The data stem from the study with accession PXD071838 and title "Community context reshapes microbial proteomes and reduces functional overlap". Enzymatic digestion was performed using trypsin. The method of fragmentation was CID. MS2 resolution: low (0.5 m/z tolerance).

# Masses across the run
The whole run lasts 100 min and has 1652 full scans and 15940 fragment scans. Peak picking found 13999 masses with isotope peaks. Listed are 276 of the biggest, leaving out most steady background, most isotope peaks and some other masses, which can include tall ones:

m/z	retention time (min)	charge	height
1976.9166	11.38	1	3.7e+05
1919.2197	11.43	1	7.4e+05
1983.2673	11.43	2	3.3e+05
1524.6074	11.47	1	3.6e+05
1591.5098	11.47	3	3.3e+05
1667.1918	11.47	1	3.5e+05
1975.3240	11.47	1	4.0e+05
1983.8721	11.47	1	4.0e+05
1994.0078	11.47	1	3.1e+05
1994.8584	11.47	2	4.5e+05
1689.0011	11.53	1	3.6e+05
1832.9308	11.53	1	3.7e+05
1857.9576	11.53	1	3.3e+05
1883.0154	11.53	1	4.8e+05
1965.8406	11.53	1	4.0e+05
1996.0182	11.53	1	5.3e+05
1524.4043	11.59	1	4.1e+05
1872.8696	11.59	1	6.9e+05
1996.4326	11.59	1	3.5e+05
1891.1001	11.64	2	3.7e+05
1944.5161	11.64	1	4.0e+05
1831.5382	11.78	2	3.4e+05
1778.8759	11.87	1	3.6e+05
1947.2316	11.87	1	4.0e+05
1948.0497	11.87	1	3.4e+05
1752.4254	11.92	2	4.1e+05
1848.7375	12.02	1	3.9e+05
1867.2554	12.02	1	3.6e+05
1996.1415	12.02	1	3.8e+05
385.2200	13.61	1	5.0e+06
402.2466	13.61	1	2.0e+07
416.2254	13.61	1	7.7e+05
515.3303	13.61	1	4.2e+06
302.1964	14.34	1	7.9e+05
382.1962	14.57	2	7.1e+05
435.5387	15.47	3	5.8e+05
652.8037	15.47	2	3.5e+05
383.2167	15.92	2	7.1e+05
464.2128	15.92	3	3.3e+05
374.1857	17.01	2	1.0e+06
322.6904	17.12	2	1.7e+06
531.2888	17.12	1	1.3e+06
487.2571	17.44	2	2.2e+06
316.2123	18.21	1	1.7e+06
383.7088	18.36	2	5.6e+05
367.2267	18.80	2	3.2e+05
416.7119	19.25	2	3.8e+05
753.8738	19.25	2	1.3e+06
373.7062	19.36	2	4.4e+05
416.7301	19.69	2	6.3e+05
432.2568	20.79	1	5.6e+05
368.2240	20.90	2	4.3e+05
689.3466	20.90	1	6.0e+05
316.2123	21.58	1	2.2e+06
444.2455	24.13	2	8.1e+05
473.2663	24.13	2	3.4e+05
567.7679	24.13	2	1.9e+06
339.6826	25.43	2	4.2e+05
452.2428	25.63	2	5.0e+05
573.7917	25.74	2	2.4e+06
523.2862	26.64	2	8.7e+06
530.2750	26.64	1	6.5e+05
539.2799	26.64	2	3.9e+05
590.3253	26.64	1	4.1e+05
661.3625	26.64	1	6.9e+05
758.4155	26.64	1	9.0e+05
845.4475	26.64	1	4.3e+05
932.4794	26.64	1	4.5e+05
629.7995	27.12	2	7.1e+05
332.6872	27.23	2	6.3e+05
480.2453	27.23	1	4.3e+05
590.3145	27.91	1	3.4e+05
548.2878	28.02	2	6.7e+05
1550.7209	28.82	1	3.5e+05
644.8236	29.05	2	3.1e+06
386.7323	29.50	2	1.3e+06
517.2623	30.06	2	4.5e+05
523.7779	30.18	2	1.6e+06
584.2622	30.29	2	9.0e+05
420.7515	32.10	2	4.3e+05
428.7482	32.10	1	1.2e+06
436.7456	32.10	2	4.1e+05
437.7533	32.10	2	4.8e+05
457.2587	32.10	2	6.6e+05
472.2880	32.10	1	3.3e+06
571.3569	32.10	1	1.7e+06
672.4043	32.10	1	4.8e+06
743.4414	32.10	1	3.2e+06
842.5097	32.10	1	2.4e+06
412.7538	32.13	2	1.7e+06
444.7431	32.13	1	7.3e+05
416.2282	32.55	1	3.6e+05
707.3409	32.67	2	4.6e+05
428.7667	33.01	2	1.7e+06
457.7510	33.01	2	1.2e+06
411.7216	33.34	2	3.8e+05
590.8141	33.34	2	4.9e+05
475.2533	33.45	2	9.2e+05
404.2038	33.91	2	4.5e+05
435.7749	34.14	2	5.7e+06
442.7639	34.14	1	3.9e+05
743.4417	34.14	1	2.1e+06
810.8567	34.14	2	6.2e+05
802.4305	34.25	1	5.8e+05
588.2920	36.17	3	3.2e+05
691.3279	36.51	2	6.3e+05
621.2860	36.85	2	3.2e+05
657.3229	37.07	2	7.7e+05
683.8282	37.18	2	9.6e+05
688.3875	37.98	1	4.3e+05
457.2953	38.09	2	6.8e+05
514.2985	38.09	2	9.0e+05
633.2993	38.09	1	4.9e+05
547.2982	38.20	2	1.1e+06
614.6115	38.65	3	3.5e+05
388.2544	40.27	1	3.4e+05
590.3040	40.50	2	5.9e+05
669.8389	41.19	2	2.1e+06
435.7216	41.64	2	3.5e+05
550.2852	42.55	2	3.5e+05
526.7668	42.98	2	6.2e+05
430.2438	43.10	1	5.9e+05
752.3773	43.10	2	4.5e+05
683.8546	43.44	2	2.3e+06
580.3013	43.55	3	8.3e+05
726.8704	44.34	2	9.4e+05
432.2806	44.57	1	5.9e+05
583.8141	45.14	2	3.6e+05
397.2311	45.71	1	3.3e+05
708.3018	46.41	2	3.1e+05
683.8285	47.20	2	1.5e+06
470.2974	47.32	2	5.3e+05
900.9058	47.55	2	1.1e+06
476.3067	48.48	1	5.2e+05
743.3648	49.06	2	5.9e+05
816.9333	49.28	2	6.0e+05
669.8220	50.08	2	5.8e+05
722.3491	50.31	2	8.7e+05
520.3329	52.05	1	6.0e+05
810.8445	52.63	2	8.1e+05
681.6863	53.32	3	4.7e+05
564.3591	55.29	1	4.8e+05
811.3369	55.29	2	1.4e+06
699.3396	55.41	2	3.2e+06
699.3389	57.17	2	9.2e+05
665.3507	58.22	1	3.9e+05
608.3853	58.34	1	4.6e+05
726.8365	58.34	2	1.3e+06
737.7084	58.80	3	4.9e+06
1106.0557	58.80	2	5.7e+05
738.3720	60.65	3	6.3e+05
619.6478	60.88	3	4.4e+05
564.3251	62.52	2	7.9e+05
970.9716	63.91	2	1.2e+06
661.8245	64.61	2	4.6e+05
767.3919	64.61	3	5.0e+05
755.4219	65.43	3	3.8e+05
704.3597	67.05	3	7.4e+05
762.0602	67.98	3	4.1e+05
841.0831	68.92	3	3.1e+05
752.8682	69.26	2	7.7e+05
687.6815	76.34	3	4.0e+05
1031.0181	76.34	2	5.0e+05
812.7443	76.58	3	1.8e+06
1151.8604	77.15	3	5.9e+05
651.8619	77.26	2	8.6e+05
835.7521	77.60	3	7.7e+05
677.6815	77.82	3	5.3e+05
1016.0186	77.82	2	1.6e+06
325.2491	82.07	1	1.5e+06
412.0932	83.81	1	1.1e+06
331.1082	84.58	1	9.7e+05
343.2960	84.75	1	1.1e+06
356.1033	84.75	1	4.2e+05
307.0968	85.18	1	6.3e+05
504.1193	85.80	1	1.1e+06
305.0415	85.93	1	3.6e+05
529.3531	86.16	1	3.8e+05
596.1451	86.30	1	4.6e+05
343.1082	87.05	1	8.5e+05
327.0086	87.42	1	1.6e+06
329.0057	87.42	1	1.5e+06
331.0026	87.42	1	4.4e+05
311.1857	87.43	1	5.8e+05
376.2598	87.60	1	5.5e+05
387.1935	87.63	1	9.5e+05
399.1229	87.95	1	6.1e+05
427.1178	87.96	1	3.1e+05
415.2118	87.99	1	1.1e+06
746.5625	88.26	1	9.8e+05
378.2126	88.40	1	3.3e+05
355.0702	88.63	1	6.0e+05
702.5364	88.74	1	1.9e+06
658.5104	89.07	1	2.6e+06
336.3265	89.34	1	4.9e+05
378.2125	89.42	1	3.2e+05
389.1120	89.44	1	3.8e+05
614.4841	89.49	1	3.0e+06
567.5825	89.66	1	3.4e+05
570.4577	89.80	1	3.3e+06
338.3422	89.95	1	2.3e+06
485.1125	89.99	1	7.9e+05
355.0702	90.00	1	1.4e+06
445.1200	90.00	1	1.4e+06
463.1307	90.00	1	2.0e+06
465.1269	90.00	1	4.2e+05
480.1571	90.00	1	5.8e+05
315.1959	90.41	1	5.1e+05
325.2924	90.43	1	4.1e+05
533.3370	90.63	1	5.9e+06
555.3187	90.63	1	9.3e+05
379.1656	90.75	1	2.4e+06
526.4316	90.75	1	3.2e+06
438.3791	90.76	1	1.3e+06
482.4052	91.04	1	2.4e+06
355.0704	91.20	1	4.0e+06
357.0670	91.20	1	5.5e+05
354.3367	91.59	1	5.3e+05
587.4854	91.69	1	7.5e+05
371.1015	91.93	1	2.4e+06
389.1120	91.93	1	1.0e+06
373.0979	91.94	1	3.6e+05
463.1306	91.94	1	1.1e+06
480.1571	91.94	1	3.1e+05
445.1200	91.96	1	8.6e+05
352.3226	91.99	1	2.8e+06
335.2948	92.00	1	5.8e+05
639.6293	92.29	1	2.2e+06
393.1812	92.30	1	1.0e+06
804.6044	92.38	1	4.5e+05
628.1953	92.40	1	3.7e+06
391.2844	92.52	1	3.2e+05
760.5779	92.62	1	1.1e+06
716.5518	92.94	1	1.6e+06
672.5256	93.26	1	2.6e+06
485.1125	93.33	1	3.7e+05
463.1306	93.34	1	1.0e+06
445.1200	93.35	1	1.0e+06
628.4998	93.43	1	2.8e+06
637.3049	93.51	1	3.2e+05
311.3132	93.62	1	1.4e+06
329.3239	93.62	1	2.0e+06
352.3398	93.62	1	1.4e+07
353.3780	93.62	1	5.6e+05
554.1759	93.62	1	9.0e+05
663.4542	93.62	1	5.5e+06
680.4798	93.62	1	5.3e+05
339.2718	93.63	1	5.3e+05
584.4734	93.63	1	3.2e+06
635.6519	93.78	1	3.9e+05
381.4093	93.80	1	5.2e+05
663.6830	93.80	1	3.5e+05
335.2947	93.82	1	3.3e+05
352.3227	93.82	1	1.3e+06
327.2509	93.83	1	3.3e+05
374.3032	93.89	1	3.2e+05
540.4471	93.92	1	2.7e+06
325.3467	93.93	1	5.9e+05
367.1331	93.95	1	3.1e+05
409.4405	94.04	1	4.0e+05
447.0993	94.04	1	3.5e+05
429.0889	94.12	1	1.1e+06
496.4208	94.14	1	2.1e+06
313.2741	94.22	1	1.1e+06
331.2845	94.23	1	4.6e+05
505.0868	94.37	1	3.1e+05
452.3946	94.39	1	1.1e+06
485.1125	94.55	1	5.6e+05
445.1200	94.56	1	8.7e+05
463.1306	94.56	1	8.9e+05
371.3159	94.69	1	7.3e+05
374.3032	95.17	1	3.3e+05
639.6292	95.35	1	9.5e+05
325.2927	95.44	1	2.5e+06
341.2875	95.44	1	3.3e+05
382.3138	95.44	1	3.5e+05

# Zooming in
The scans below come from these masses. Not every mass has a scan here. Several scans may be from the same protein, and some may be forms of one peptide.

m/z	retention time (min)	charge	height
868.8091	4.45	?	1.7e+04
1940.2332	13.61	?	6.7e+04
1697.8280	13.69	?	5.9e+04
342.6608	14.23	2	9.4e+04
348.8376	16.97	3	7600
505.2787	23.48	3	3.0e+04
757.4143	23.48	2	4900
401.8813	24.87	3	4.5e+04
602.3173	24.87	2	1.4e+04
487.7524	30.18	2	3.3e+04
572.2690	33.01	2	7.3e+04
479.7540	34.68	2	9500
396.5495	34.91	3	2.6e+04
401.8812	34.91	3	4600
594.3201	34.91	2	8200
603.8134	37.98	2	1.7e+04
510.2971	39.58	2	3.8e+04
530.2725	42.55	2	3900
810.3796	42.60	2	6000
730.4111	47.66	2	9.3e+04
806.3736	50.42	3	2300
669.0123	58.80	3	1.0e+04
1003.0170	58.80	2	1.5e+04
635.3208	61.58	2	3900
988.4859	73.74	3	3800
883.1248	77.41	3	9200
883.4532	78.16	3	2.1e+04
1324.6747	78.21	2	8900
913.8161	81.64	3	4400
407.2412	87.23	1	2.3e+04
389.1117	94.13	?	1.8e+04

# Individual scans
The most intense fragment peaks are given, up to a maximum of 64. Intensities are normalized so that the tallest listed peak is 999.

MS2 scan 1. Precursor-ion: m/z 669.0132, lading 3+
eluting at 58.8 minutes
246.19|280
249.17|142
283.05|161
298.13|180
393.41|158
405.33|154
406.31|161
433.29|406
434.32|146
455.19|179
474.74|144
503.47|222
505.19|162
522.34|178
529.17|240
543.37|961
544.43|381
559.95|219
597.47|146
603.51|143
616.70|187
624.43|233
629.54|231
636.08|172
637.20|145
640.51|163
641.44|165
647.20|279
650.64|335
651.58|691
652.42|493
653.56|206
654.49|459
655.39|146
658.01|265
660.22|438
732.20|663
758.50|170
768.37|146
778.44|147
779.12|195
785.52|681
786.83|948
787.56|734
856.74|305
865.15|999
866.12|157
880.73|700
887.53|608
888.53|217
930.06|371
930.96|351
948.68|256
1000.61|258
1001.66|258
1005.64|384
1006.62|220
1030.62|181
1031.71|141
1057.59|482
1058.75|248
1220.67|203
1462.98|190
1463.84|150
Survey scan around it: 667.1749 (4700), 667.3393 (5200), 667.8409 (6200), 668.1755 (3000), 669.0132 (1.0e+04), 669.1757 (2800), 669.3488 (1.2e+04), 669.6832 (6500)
Assignments: 246.19 (y2 +VK); 543.37 (y5 +PAE); 785.52 (y7 +NQ); 393.41 (y7^2); 948.68 (y8 +Y); 474.74 (y8^2); 1005.64 (y9 +G); 503.47 (y9^2); 559.95 (y10^2 +I); 624.43 (y11^2 +E); 786.83 (y14^2 +PVE); 865.15 (y16^2 +GV); 433.29 (b4); 629.54 (b6 +PV); 758.50 (b7 +E); 887.53 (b8 +E); 1000.61 (b9 +I); 1057.59 (b10 +G); 1220.67 (b11 +Y); 732.20 (b13^2 +NQ); 880.73 (b16^2 +PAE); 930.06 (b17^2 +V); 768.37 (y7-17); 249.17 (a2); 405.33 (a4); 434.32 (b4+i); 544.43 (y5+i); 888.53 (b8+i); 1006.62 (y9+i); 1058.75 (b10+i)
ID: YIGVPVEEIGYNQPAEVK
Chance of being right: 0.99
Protein: L-fucose isomerase (SAMN02745229_03250, A0A1M6BYV3, Butyrivibrio fibrisolvens)

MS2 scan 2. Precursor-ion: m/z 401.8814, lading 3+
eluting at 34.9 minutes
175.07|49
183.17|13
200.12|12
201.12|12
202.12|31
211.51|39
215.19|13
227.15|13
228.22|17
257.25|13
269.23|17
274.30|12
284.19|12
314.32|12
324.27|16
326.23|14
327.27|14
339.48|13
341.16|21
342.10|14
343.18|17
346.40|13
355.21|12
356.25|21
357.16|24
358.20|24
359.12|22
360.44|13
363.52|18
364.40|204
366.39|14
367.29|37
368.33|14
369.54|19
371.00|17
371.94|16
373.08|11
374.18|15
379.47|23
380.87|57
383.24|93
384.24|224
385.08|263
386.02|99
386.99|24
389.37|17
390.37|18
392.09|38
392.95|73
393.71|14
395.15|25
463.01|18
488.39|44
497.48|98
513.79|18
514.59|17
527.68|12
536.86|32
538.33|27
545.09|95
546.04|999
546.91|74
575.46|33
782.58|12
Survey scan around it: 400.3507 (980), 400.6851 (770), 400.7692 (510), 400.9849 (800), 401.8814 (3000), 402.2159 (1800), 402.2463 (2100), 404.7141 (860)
Assignments: 383.24 (y6^2); 497.48 (y8^2 +EV); 546.04 (y9^2 +P); 364.40 (y9^3); 538.33 (b5)
ID: IPEVVEDM(ox)KK
Chance of being right: 0.95
Protein: L-fucose isomerase (SAMN02745229_03250, A0A1M6BYV3, Butyrivibrio fibrisolvens)

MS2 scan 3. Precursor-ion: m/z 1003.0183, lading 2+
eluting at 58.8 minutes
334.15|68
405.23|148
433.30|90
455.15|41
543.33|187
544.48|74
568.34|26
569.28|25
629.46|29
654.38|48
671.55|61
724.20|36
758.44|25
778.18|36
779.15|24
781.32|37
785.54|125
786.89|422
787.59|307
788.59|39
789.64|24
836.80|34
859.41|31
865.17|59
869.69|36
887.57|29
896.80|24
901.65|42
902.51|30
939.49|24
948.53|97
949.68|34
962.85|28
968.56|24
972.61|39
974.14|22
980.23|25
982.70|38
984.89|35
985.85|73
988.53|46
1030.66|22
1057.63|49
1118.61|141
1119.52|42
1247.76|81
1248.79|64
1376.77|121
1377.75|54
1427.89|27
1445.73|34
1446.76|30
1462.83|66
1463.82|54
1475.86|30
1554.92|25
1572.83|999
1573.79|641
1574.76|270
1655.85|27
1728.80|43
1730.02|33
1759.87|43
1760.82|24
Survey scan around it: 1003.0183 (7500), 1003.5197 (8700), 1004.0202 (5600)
Same neutral mass as scan 1, in a different charge state and at about the same time. Shared peaks include that scan's b7, b8, b10, y5, y7, y8, y14^2 and y16^2.
Assignments: 543.33 (y5); 671.55 (y6 +Q); 785.54 (y7 +N); 948.53 (y8 +Y); 1118.61 (y10 +IG); 1247.76 (y11 +E); 1376.77 (y12 +E); 1475.86 (y13 +V); 1572.83 (y14 +P); 786.89 (y14^2); 865.17 (y16^2 +GV); 334.15 (b3 +YIG); 433.30 (b4 +V); 629.46 (b6 +PV); 758.44 (b7 +E); 887.57 (b8 +E); 1057.63 (b10 +IG); 1462.83 (b13 +YNQ); 1759.87 (b16 +PAE); 654.38 (y6-17); 988.53 (y9-17); 1554.92 (y14-18); 982.70 (b9-18); 1445.73 (b13-17); 405.23 (a4); 972.61 (a9); 544.48 (y5+i); 949.68 (y8+i); 1119.52 (y10+i); 1248.79 (y11+i); 1377.75 (y12+i); 1446.76 (b13-17+i); 1463.82 (b13+i); 1573.79 (y14+i); 1760.82 (b16+i)
ID: YIGVPVEEIGYNQPAEVK
Chance of being right: 0.99
Protein: L-fucose isomerase (SAMN02745229_03250, A0A1M6BYV3, Butyrivibrio fibrisolvens)

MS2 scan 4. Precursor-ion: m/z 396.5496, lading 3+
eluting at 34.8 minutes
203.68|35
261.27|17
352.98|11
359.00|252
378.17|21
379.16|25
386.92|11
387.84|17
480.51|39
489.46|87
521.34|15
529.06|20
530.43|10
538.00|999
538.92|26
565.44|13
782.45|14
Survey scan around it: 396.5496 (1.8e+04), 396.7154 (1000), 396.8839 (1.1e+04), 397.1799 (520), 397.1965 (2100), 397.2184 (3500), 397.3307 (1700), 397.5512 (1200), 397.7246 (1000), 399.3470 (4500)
Relative to scan 2, the neutral mass is about 16.00 Da lighter. Shifted by that mass, divided by the ion's charge: scan 2's y8^2 to 489.46, y9^2 to 538.00, y9^3 to 359.00.
Assignments: 203.68 (y3^2 +MKK); 489.46 (y8^2); 538.00 (y9^2 +P); 359.00 (y9^3); 782.45 (b7); 480.51 (y8-18^2)
ID: IPEVVEDMKK
Chance of being right: 0.90
Protein: L-fucose isomerase (SAMN02745229_03250, A0A1M6BYV3, Butyrivibrio fibrisolvens)

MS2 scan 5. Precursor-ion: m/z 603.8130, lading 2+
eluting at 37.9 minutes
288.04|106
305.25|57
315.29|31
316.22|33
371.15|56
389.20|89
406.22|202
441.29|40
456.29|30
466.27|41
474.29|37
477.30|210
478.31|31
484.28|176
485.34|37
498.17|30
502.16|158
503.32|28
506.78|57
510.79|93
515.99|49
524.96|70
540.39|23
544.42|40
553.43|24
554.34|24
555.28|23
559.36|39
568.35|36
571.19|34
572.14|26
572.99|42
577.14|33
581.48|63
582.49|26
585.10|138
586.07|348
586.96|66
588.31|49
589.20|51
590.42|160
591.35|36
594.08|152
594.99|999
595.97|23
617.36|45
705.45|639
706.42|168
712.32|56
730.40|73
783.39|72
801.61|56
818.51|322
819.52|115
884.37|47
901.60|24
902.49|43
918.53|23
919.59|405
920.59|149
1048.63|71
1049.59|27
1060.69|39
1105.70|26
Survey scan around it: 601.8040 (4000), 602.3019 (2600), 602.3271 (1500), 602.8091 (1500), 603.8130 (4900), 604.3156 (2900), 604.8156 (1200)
Assignments: 305.25 (y3 +GTK); 406.22 (y4 +T); 477.30 (y5 +A); 590.42 (y6 +L); 705.45 (y7 +D); 818.51 (y8 +L); 919.59 (y9 +T); 1048.63 (y10 +E); 1105.70 (y11 +G); 288.04 (b3 +TGE); 389.20 (b4 +T); 502.16 (b5 +L); 617.36 (b6 +D); 730.40 (b7 +L); 1060.69 (b11); 901.60 (y9-18); 371.15 (b4-18); 484.28 (b5-18); 712.32 (b7-18); 783.39 (b8-18); 474.29 (a5); 594.99 (precursor-18^2); 478.31 (y5+i); 485.34 (b5-18+i); 503.32 (b5+i); 591.35 (y6+i); 706.42 (y7+i); 819.52 (y8+i); 920.59 (y9+i); 1049.59 (y10+i)
ID: TGETLDLATGTK
Chance of being right: 0.99
Protein: Phosphoglucomutase (SAMN02745229_04039, A0A1M6G7G0, Butyrivibrio fibrisolvens)

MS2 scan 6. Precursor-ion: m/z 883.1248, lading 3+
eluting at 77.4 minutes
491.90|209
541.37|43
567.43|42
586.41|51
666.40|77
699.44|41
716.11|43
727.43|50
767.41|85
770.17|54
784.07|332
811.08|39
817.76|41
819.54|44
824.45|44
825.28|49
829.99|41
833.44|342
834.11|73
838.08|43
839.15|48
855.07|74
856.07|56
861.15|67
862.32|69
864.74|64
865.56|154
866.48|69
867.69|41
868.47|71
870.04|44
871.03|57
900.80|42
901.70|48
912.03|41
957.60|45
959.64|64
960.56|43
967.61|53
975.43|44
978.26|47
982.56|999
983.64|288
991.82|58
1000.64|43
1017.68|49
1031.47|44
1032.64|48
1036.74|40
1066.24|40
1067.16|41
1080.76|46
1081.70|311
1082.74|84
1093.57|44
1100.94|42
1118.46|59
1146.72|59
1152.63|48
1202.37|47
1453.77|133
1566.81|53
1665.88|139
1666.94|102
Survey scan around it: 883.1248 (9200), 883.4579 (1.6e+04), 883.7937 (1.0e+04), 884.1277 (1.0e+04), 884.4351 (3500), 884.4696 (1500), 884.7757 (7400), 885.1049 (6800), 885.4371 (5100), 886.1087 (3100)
Assignments: 586.41 (y4); 699.44 (y5 +I); 982.56 (y8 +PGE); 491.90 (y8^2); 1081.70 (y9 +V); 541.37 (y9^2); 567.43 (b5); 666.40 (b6 +V); 767.41 (b7 +T); 1152.63 (b11); 1453.77 (b14 +EGD); 727.43 (b14^2); 1566.81 (b15 +I); 784.07 (b15^2); 1665.88 (b16 +V); 833.44 (b16^2); 868.47 (y7-17); 824.45 (b16-18^2); 983.64 (y8+i); 1082.74 (y9+i); 1666.94 (b16+i)
ID: NLPIEVTNGTLEGDIVPGEITFYR
Chance of being right: 0.90
Protein: L-fucose isomerase (SAMN02745229_03250, A0A1M6BYV3, Butyrivibrio fibrisolvens)

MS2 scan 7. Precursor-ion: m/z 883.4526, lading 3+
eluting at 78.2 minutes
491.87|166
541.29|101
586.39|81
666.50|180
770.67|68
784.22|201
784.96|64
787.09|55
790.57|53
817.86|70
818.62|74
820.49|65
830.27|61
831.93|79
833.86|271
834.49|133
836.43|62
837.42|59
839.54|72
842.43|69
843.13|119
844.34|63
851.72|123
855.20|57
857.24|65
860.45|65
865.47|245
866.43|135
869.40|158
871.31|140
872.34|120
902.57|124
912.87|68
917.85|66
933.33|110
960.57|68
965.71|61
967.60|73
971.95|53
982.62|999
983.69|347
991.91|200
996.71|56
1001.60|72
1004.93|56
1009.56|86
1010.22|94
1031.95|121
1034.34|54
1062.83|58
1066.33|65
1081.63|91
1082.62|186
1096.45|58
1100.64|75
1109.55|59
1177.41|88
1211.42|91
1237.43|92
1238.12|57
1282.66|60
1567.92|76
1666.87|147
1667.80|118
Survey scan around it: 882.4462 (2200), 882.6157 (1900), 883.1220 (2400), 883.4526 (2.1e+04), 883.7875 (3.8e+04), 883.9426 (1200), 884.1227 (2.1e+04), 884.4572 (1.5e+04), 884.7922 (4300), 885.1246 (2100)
Against scan 6, the neutral mass is about 0.98 Da heavier. The peaks in common include that scan's b6, b16^2, y4, y8, y8^2, y9 and y9^2.
Assignments: 586.39 (y4); 982.62 (y8); 491.87 (y8^2); 1081.63 (y9 +V); 541.29 (y9^2); 991.91 (y18^2); 1211.42 (y22^2); 666.50 (b6); 1282.66 (b12); 1567.92 (b15 +GDI); 1666.87 (b16 +V); 833.86 (b16^2); 1031.95 (b20^2); 1082.62 (b21^2 +T); 865.47 (b8-17); 866.43 (b8-17+i); 983.69 (y8+i); 1667.80 (b16+i)
ID: NLPIEVTN(deam)GTLEGDIVPGEITFYR
Chance of being right: 0.85
Protein: L-fucose isomerase (SAMN02745229_03250, A0A1M6BYV3, Butyrivibrio fibrisolvens)

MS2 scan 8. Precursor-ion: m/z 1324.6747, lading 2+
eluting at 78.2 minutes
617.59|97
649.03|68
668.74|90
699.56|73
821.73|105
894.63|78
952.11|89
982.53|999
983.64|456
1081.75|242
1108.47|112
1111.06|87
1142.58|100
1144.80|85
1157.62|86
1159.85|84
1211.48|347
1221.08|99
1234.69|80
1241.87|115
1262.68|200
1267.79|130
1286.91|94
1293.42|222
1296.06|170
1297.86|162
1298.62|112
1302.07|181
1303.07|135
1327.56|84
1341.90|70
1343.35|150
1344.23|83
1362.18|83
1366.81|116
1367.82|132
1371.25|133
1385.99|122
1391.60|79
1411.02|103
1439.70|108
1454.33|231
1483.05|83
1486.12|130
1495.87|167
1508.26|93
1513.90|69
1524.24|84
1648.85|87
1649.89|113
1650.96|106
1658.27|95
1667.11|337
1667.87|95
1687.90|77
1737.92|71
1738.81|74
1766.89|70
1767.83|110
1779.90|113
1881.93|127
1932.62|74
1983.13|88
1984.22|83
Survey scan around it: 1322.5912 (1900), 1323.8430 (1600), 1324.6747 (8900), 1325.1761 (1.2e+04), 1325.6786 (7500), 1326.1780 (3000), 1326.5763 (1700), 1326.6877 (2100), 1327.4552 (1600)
The same neutral mass as scan 7, in a different charge state and at about the same time. Shared peaks include that scan's b16, y8, y9 and y22^2.
Assignments: 699.56 (y5); 982.53 (y8 +PGE); 1081.75 (y9 +V); 1366.81 (y12 +GDI); 1495.87 (y13 +E); 1766.89 (y16 +GTL); 1881.93 (y17 +N(deam)); 1983.13 (y18 +T); 1211.48 (y22^2); 1267.79 (y23^2 +L); 1667.11 (b16); 1648.85 (b16-18); 1649.89 (b16-17); 983.64 (y8+i); 1650.96 (b16-17+i); 1984.22 (y18+i)
ID: NLPIEVTN(deam)GTLEGDIVPGEITFYR
Chance of being right: 0.85
Protein: L-fucose isomerase (SAMN02745229_03250, A0A1M6BYV3, Butyrivibrio fibrisolvens)

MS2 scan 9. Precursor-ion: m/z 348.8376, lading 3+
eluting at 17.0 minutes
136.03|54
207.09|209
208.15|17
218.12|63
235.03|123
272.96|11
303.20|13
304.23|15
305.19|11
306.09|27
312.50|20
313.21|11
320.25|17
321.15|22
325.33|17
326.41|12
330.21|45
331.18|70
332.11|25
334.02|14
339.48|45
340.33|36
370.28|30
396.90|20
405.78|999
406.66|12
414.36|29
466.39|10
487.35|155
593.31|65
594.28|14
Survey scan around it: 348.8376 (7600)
Assignments: 218.12 (y2 +AK); 312.50 (y5^2 +KYD); 370.28 (y6^2 +D); 405.78 (y7^2 +A); 487.35 (y8^2 +Y); 235.03 (b2 +AY); 306.09 (b3 +A); 414.36 (b7^2); 207.09 (a2); 136.03 (Imm-Y)
ID: AYADKYDAK
Chance of being right: 0.99
Protein: L-fucose isomerase (SAMN02745229_03250, A0A1M6BYV3, Butyrivibrio fibrisolvens)

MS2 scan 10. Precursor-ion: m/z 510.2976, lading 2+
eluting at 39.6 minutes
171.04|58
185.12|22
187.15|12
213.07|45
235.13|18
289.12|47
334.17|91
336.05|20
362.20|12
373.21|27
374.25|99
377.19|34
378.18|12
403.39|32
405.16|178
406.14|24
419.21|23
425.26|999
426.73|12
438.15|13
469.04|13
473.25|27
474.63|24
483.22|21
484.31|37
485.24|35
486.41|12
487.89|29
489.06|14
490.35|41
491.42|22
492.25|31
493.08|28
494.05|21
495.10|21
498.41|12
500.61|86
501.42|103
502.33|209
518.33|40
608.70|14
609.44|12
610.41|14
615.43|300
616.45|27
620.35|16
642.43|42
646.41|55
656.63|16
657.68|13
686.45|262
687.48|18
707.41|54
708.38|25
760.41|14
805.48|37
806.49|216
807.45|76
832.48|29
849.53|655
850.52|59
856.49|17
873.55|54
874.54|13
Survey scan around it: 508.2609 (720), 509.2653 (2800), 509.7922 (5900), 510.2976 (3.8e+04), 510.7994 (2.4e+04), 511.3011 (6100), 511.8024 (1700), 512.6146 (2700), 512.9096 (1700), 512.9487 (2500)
Assignments: 374.25 (y3 +NLK); 502.33 (y4 +Q); 615.43 (y5 +L); 686.45 (y6 +A); 849.53 (y7 +Y); 425.26 (y7^2); 171.04 (b2 +AV); 334.17 (b3 +Y); 405.16 (b4 +A); 518.33 (b5 +L); 646.41 (b6 +Q); 760.41 (b7 +N); 873.55 (b8 +L); 484.31 (y4-18); 832.48 (y7-17); 490.35 (a5); 501.42 (precursor-18^2); 406.14 (b4+i); 616.45 (y5+i); 687.48 (y6+i); 850.52 (y7+i); 874.54 (b8+i)
ID: AVYALQNLK
Chance of being right: 0.99
Protein: L-fucose isomerase (SAMN02745229_03250, A0A1M6BYV3, Butyrivibrio fibrisolvens)

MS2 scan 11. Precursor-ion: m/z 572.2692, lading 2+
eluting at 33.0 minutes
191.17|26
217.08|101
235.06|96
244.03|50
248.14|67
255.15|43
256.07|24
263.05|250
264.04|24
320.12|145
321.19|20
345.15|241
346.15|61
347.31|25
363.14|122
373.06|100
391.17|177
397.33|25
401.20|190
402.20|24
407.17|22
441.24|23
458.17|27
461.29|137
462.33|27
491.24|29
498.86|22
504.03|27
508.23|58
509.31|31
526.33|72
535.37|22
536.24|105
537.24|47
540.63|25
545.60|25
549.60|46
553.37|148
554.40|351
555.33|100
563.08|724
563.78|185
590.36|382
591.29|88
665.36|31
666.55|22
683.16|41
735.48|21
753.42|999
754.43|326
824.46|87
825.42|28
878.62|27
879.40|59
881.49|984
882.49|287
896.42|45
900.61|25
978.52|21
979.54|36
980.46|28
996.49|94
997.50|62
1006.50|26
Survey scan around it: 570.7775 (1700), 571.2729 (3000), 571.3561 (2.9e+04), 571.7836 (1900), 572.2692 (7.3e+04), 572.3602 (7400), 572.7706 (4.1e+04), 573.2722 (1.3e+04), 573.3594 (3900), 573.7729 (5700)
Assignments: 248.14 (y2 +TK); 347.31 (y3 +V); 461.29 (y4 +N); 590.36 (y5 +E); 753.42 (y6 +Y); 824.46 (y7 +A); 881.49 (y8 +G); 441.24 (y8^2); 996.49 (y9 +D); 498.86 (y9^2); 263.05 (b2 +FD); 320.12 (b3 +G); 391.17 (b4 +A); 554.40 (b5 +Y); 896.42 (b8 +ENV); 997.50 (b9 +T); 735.48 (y6-18); 978.52 (y9-18); 373.06 (b4-18); 536.24 (b5-18); 665.36 (b6-18); 879.40 (b8-17); 235.06 (a2); 363.14 (a4); 563.08 (precursor-18^2); 462.33 (y4+i); 537.24 (b5-18+i); 555.33 (b5+i); 591.29 (y5+i); 754.43 (y6+i); 825.42 (y7+i); 882.49 (y8+i)
ID: FDGAYENVTK
Chance of being right: 0.99
Protein: Uncharacterized protein (SAMN02745229_00017, A0A1M5PKH6, Butyrivibrio fibrisolvens)

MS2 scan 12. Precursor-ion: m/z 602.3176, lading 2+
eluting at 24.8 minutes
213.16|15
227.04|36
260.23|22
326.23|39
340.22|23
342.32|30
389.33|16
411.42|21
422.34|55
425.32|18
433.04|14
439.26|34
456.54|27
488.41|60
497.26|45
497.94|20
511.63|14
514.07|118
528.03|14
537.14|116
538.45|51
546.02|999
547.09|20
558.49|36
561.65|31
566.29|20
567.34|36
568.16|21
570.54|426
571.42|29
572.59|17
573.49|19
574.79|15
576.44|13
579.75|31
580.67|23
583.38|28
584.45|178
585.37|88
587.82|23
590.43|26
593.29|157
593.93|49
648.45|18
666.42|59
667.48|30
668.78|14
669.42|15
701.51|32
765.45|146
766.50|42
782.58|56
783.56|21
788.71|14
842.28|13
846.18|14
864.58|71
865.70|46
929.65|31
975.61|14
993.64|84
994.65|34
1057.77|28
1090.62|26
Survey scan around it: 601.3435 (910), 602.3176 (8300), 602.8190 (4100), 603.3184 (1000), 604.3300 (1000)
Assignments: 422.34 (y3 +M(ox)KK); 666.42 (y5 +ED); 765.45 (y6 +V); 864.58 (y7 +V); 993.64 (y8 +E); 1090.62 (y9 +P); 546.02 (y9^2); 340.22 (b3 +IPE); 439.26 (b4 +V); 538.45 (b5 +V); 667.48 (b6 +E); 782.58 (b7 +D); 929.65 (b8 +M(ox)); 975.61 (y8-18); 411.42 (a4); 593.29 (precursor-18^2); 766.50 (y6+i); 783.56 (b7+i); 865.70 (y7+i); 994.65 (y8+i)
ID: IPEVVEDM(ox)KK
Chance of being right: 0.99
Protein: L-fucose isomerase (SAMN02745229_03250, A0A1M6BYV3, Butyrivibrio fibrisolvens)

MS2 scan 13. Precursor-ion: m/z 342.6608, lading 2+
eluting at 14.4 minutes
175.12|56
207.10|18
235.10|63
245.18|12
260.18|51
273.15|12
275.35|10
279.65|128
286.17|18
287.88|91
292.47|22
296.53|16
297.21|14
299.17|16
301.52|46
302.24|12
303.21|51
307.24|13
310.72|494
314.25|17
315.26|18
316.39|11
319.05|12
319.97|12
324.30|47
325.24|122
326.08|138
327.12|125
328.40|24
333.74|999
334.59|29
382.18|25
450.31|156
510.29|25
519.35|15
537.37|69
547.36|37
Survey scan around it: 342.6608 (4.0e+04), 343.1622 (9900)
Assignments: no ion series assigned
ID: no reliable match

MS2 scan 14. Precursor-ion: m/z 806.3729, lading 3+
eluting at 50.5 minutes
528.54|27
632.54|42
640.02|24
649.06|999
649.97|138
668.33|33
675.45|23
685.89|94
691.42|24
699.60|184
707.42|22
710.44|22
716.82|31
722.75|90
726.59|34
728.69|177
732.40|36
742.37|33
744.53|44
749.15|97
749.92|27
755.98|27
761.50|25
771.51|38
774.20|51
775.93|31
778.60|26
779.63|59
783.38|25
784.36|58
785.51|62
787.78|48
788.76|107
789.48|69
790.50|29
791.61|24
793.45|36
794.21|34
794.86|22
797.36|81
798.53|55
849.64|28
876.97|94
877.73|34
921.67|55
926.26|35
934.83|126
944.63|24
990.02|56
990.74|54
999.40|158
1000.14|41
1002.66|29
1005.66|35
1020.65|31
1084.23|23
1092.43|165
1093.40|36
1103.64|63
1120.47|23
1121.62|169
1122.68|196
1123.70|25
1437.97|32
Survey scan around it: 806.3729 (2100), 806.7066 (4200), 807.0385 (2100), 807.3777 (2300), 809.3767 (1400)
Assignments: 649.06 (y12^2); 699.60 (y13^2 +T); 749.15 (y14^2 +V); 876.97 (y17^2 +GAQ); 934.83 (y18^2 +D); 999.40 (y19^2 +E); 1092.43 (y20^2 +W); 728.69 (y20^3); 793.45 (b7); 921.67 (b8 +Q); 1020.65 (b9 +V); 1121.62 (b10 +T); 1002.66 (b9-18); 1103.64 (b10-18)
ID: AYWEDGAQVTPPHDTGIM(ox)DAVK
Chance of being right: 0.99
Protein: Phosphoglucomutase (SAMN02745229_04039, A0A1M6G7G0, Butyrivibrio fibrisolvens)

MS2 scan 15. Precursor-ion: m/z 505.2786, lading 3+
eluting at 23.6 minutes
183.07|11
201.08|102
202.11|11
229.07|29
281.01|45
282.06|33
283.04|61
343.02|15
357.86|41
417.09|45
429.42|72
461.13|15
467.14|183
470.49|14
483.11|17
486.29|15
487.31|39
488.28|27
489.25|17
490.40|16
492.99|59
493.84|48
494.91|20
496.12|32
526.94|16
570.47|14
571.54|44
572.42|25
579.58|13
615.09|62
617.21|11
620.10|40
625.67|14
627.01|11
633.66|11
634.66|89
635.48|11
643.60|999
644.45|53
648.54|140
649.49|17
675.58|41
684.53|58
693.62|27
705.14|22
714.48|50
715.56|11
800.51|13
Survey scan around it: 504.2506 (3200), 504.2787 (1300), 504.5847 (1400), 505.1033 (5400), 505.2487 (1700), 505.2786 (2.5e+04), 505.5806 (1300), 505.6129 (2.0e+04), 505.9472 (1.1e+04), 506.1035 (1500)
Assignments: 714.48 (y6); 357.86 (y6^2); 571.54 (y10^2); 615.09 (y11^2 +S); 643.60 (y12^2 +G); 467.14 (y13^3 +L); 229.07 (b2 +DL); 620.10 (b12^2); 684.53 (b13^2 +E); 201.08 (a2); 634.66 (y12-18^2 or y12-17^2); 715.56 (y6+i)
ID: DLGSGNKKPEVLEK
Chance of being right: 0.95
Protein: L-fucose isomerase (SAMN02745229_03250, A0A1M6BYV3, Butyrivibrio fibrisolvens)

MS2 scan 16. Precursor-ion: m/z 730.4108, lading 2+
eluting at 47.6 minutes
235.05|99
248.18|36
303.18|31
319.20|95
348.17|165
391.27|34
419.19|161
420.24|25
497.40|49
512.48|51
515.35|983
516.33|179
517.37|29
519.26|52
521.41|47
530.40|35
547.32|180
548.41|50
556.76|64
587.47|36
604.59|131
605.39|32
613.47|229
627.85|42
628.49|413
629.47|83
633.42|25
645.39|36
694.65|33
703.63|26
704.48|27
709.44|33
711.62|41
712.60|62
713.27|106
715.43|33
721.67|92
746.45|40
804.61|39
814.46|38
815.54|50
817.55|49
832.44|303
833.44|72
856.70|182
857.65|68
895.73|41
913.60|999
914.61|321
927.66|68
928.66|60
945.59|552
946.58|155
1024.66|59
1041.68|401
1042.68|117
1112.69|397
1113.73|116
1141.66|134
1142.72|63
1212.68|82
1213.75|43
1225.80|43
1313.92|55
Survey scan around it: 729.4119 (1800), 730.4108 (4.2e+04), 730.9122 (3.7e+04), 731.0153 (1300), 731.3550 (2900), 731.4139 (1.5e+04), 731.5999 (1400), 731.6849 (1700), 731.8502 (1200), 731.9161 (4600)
Assignments: 248.18 (y2 +TK); 319.20 (y3 +A); 515.35 (y5 +PV); 628.49 (y6 +L); 856.70 (y8 +EV); 913.60 (y9 +G); 1041.68 (y10 +Q); 521.41 (y10^2); 1112.69 (y11 +A); 1225.80 (y12 +I); 613.47 (y12^2); 235.05 (b2 +AY); 348.17 (b3 +I); 419.19 (b4 +A); 547.32 (b5 +Q); 832.44 (b8 +GEV); 945.59 (b9 +L); 1141.66 (b11 +PV); 1212.68 (b12 +A); 1313.92 (b13 +T); 497.40 (y5-18); 709.44 (y7-18); 530.40 (b5-17); 587.47 (b6-17); 715.43 (b7-18); 814.46 (b8-18); 815.54 (b8-17); 927.66 (b9-18); 391.27 (a4); 519.26 (a5); 604.59 (b6 or y12-18^2); 721.67 (precursor-18^2); 420.24 (b4+i); 516.33 (y5+i); 548.41 (b5+i); 629.47 (y6+i); 833.44 (b8+i); 857.65 (y8+i); 914.61 (y9+i); 946.58 (b9+i); 1113.73 (y11+i); 1142.72 (b11+i); 1213.75 (b12+i)
ID: AYIAQGEVLPVATK
Chance of being right: 0.99
Protein: L-fucose isomerase (SAMN02745229_03250, A0A1M6BYV3, Butyrivibrio fibrisolvens)

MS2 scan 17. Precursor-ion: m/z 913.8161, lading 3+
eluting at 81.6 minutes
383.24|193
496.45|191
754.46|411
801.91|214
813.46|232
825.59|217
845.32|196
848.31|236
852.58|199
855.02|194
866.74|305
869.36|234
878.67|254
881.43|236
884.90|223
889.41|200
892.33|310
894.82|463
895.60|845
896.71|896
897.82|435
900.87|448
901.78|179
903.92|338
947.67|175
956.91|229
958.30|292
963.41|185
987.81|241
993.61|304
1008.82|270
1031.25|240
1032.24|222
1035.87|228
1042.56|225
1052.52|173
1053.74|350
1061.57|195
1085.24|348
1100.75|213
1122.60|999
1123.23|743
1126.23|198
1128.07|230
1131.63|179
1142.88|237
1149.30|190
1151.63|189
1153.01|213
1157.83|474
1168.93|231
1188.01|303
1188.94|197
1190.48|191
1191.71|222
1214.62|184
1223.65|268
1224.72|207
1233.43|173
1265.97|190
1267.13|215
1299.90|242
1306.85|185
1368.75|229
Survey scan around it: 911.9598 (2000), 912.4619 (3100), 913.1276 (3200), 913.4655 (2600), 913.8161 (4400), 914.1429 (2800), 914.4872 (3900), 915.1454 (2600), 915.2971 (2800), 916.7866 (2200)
Assignments: 754.46 (y6); 825.59 (y7 +A); 1053.74 (y9 +DL); 1153.01 (y10 +V); 1299.90 (y11 +F); 1122.60 (y20^2); 496.45 (b5); 866.74 (b9); 958.30 (b18^2); 993.61 (b19^2 +A); 1131.63 (b21^2 +FE); 1188.01 (b22^2 +L); 1223.65 (b23^2 +A); 1214.62 (y22^2 or b23-18^2)
ID: VIVLAPSSVQEMADFVDLAFELAFK
Chance of being right: 0.90
Protein: 2-oxoglutarate ferredoxin oxidoreductase subunit alpha (SAMN05216354_2274, A0A1H5WCM0, Xylanibacter ruminicola)

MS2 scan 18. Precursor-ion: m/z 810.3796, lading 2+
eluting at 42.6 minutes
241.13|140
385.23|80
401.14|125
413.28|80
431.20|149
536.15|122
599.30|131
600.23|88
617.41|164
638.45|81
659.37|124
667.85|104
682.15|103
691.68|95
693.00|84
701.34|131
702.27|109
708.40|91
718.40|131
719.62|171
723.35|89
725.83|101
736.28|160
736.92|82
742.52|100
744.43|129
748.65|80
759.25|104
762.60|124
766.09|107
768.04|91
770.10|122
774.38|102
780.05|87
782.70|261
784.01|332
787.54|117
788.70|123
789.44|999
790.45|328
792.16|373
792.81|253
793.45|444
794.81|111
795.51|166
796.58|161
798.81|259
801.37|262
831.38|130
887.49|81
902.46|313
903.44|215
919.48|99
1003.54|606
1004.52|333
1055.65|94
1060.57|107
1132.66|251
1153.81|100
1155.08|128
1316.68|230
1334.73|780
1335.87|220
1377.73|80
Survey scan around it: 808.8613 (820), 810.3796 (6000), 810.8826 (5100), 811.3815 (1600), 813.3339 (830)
Assignments: 431.20 (y4); 789.44 (y7 +NDE); 902.46 (y8 +I); 1003.54 (y9 +T); 1132.66 (y10 +E); 1334.73 (y12 +DS); 667.85 (y12^2); 401.14 (b3 +WVD); 617.41 (b5 +SE); 718.40 (b6 +T); 831.38 (b7 +I); 1060.57 (b9 +ND); 413.28 (y4-18); 1316.68 (y12-18); 599.30 (b5-18); 801.37 (precursor-18^2); 790.45 (y7+i); 903.44 (y8+i); 1004.52 (y9+i); 1335.87 (y12+i)
ID: WVDSETINDENVAK
Chance of being right: 0.99
Protein: CTP synthase (pyrG, A0A1M5YP18, Butyrivibrio fibrisolvens)

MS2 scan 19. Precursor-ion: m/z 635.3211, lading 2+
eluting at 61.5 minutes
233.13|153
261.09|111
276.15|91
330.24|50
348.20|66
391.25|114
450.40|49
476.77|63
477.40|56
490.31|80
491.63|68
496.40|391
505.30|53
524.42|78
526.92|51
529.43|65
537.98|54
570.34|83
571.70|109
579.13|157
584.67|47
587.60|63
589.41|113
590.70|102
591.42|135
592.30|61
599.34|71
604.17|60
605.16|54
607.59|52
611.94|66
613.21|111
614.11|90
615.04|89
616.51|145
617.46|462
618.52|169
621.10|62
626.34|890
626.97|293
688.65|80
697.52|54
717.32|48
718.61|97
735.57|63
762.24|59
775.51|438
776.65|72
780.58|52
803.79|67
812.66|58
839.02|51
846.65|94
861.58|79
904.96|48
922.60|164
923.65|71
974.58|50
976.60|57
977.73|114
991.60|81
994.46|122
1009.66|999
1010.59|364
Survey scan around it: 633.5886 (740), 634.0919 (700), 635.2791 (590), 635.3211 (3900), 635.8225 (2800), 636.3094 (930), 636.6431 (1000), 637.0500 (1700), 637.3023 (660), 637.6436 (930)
Assignments: 276.15 (y2 +EK); 391.25 (y3 +D); 490.31 (y4 +V); 589.41 (y5 +V); 718.61 (y6 +E); 775.51 (y7 +G); 922.60 (y8 +F); 1009.66 (y9 +S); 505.30 (y9^2); 579.13 (y10^2 +F); 261.09 (b2 +IF); 348.20 (b3 +S); 780.58 (b7); 994.46 (b9 +VD); 991.60 (y9-18); 496.40 (y9-18^2); 330.24 (b3-18); 477.40 (b4-18); 861.58 (b8-18); 976.60 (b9-18); 233.13 (a2); 626.34 (precursor-18^2); 776.65 (y7+i); 923.65 (y8+i); 1010.59 (y9+i)
ID: IFSFGEVVDEK
Chance of being right: 0.99
Protein: Uncharacterized protein (SAMN02745229_00017, A0A1M5PKH6, Butyrivibrio fibrisolvens)

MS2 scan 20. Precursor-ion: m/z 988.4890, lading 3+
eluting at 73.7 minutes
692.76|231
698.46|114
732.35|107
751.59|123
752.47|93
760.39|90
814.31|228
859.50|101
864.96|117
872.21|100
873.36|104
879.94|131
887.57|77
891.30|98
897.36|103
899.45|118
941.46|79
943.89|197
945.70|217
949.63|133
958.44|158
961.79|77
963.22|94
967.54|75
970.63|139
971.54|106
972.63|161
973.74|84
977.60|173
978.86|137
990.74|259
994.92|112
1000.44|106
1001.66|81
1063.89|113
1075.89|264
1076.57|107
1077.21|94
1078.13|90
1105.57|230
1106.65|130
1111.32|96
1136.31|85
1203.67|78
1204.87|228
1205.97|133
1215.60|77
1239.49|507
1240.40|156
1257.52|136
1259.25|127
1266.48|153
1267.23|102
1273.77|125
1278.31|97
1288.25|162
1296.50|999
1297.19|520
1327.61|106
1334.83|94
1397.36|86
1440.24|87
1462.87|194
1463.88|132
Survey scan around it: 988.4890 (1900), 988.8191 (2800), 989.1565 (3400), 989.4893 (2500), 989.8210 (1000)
Against scan 3, this peptide measures about 958.42 Da heavier. Shared peaks include that scan's b8 and b13. Shifted by that mass, divided by the ion's charge: scan 3's y14^2 to 1266.48 (y22^2 here).
Assignments: 814.31 (y7); 977.60 (y8 +Y); 1105.57 (y9 +K); 1204.87 (y10 +V); 751.59 (y13^2 +PAE); 1266.48 (y22^2); 887.57 (b8); 1334.83 (b12); 1462.87 (b13 +Q); 1075.89 (b19^2); 1239.49 (b22^2 +PTE); 1296.50 (b23^2 +N); 1203.67 (b11-17); 1106.65 (y9+i); 1205.97 (y10+i); 1463.88 (b13+i)
ID: YIGVPVEEIGYNQPAEVKYPTENPWA
Chance of being right: 0.90
Protein: L-fucose isomerase (SAMN02745229_03250, A0A1M6BYV3, Butyrivibrio fibrisolvens)

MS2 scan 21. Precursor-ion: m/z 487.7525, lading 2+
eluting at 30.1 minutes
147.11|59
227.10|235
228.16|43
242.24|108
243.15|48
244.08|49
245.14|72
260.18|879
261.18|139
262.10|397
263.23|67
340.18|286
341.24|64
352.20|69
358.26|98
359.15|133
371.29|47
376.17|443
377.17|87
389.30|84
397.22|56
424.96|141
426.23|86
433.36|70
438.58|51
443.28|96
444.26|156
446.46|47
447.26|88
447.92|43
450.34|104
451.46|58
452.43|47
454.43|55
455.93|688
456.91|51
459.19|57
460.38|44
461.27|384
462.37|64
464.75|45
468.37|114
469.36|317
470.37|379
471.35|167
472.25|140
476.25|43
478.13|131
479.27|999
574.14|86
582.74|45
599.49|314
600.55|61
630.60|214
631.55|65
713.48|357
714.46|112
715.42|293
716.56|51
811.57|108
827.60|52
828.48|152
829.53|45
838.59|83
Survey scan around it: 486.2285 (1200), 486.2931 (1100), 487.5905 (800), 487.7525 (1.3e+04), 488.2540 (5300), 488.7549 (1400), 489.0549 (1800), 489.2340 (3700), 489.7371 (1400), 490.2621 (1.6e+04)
Assignments: 147.11 (y1 +K); 260.18 (y2 +I); 389.30 (y3 +E); 599.49 (y5 +IP); 713.48 (y6 +N); 827.60 (y7 +N); 262.10 (b2 +M(ox)N); 376.17 (b3 +N); 715.42 (b6 +IPE); 828.48 (b7 +I); 242.24 (y2-18); 371.29 (y3-18); 468.37 (y4-18); 469.36 (y4-17); 244.08 (b2-18); 245.14 (b2-17); 358.26 (b3-18); 359.15 (b3-17); 377.17 (b3+i); 600.55 (y5+i); 714.46 (y6+i); 716.56 (b6+i); 829.53 (b7+i)
ID: M(ox)NNIPEIK
Chance of being right: 0.99
Protein: L-fucose isomerase (SAMN02745229_03250, A0A1M6BYV3, Butyrivibrio fibrisolvens)

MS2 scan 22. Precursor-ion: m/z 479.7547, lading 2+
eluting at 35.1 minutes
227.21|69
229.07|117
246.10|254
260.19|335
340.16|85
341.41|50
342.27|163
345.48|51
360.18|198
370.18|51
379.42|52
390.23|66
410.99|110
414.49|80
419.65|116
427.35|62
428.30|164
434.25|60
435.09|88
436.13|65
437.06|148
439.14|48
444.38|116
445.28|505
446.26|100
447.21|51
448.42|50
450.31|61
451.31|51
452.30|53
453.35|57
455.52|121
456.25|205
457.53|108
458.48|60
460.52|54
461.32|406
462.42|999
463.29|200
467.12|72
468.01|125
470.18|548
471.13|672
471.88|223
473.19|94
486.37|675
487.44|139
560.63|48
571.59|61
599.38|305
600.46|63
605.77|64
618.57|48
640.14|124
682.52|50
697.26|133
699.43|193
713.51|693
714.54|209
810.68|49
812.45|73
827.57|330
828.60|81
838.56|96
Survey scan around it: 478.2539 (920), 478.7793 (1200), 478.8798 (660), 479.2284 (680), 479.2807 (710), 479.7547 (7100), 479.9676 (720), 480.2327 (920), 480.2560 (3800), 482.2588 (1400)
Against scan 21, this peptide measures about 16.00 Da lighter. Shared peaks include that scan's y2, y5, y6 and y7. Moved by the same mass: scan 21's b2 to 246.10, b3 to 360.18, b6 to 699.43, b7 to 812.45.
Assignments: 260.19 (y2 +IK); 486.37 (y4 +PE); 599.38 (y5 +I); 713.51 (y6 +N); 827.57 (y7 +N); 246.10 (b2 +MN); 360.18 (b3 +N); 473.19 (b4 +I); 699.43 (b6 +PE); 812.45 (b7 +I); 229.07 (b2-17); 342.27 (b3-18); 456.25 (b4-17); 471.13 (precursor-18^2); 487.44 (y4+i); 600.46 (y5+i); 714.54 (y6+i); 828.60 (y7+i)
ID: MNNIPEIK
Chance of being right: 0.99
Protein: L-fucose isomerase (SAMN02745229_03250, A0A1M6BYV3, Butyrivibrio fibrisolvens)

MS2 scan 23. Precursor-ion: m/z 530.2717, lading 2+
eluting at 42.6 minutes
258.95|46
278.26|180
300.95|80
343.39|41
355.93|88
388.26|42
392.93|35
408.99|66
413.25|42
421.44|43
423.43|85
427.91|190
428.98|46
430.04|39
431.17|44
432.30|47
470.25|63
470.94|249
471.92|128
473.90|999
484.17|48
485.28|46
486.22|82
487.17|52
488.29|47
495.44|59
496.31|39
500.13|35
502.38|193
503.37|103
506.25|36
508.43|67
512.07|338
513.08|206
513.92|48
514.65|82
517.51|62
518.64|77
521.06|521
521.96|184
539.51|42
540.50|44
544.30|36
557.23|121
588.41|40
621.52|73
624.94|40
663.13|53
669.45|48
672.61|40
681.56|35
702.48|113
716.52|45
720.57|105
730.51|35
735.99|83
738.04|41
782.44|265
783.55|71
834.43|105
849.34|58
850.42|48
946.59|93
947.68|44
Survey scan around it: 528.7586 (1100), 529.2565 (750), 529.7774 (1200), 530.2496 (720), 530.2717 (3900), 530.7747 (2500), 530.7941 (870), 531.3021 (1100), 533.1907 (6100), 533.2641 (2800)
Against scan 12, this peptide measures about 144.09 Da lighter. Shared peaks include scan 12's b7. Moved by the same mass, divided by the ion's charge: that scan's y3 to 278.26 (y2 here), y6 to 621.52 (y5 here), y7 to 720.57 (y6 here), y9 to 946.59 (y8 here), y9^2 to 473.90 (y8^2 here).
Assignments: 278.26 (y2 +MK); 621.52 (y5 +VED); 720.57 (y6 +V); 946.59 (y8 +PE); 473.90 (y8^2); 782.44 (b7); 702.48 (y6-18); 421.44 (b4-18); 521.06 (precursor-18^2); 783.55 (b7+i); 947.68 (y8+i)
ID: IPEVVEDMK
Chance of being right: 0.85
Protein: L-fucose isomerase (SAMN02745229_03250, A0A1M6BYV3, Butyrivibrio fibrisolvens)

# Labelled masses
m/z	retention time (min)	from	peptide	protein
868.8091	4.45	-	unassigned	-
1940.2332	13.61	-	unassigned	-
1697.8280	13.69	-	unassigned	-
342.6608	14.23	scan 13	unassigned	-
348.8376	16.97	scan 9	AYADKYDAK	L-fucose isomerase (A0A1M6BYV3)
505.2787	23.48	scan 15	DLGSGNKKPEVLEK	L-fucose isomerase (A0A1M6BYV3)
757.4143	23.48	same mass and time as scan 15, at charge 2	DLGSGNKKPEVLEK	L-fucose isomerase (A0A1M6BYV3)
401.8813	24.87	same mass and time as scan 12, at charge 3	IPEVVEDM(ox)KK	L-fucose isomerase (A0A1M6BYV3)
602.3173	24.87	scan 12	IPEVVEDM(ox)KK	L-fucose isomerase (A0A1M6BYV3)
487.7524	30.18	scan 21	M(ox)NNIPEIK	L-fucose isomerase (A0A1M6BYV3)
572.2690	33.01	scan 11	FDGAYENVTK	Uncharacterized protein (A0A1M5PKH6)
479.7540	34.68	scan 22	MNNIPEIK	L-fucose isomerase (A0A1M6BYV3)
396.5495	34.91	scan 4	IPEVVEDMKK	L-fucose isomerase (A0A1M6BYV3)
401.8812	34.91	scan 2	IPEVVEDM(ox)KK	L-fucose isomerase (A0A1M6BYV3)
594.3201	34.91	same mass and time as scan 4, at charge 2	IPEVVEDMKK	L-fucose isomerase (A0A1M6BYV3)
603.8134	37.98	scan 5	TGETLDLATGTK	Phosphoglucomutase (A0A1M6G7G0)
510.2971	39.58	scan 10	AVYALQNLK	L-fucose isomerase (A0A1M6BYV3)
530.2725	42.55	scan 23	IPEVVEDMK	L-fucose isomerase (A0A1M6BYV3)
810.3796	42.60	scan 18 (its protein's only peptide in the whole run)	WVDSETINDENVAK	pyrG (rests on one peptide)
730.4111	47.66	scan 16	AYIAQGEVLPVATK	L-fucose isomerase (A0A1M6BYV3)
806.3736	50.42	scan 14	AYWEDGAQVTPPHDTGIM(ox)DAVK	Phosphoglucomutase (A0A1M6G7G0)
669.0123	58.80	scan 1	YIGVPVEEIGYNQPAEVK	L-fucose isomerase (A0A1M6BYV3)
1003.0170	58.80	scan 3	YIGVPVEEIGYNQPAEVK	L-fucose isomerase (A0A1M6BYV3)
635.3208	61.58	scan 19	IFSFGEVVDEK	Uncharacterized protein (A0A1M5PKH6)
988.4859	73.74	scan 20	YIGVPVEEIGYNQPAEVKYPTENPWA	L-fucose isomerase (A0A1M6BYV3)
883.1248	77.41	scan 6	NLPIEVTNGTLEGDIVPGEITFYR	L-fucose isomerase (A0A1M6BYV3)
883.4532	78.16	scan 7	NLPIEVTN(deam)GTLEGDIVPGEITFYR	L-fucose isomerase (A0A1M6BYV3)
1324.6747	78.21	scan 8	NLPIEVTN(deam)GTLEGDIVPGEITFYR	L-fucose isomerase (A0A1M6BYV3)
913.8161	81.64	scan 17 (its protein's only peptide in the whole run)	VIVLAPSSVQEMADFVDLAFELAFK	2-oxoglutarate ferredoxin oxidoreductase subunit alpha (A0A1H5WCM0) (rests on one peptide)
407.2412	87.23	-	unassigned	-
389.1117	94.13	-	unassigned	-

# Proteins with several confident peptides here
- Scans 1, 2, 3, 4, 6, 7, 8, 9, 10, 12, 15, 16, 20, 21, 22 and 23: 10 peptides of L-fucose isomerase (SAMN02745229_03250, A0A1M6BYV3, Butyrivibrio fibrisolvens). These scans cover residues 1-8, 34-42, 161-169, 218-241, 375-398, 409-422 and 469-494 of its 494 residues.
- Scans 5 and 14: 2 peptides of Phosphoglucomutase (SAMN02745229_04039, A0A1M6G7G0, Butyrivibrio fibrisolvens). These scans cover residues 159-180 and 506-517 of its 580 residues.
- Scans 11 and 19: 2 peptides of Uncharacterized protein (SAMN02745229_00017, A0A1M5PKH6, Butyrivibrio fibrisolvens). These scans cover residues 295-305 and 335-344 of its 464 residues.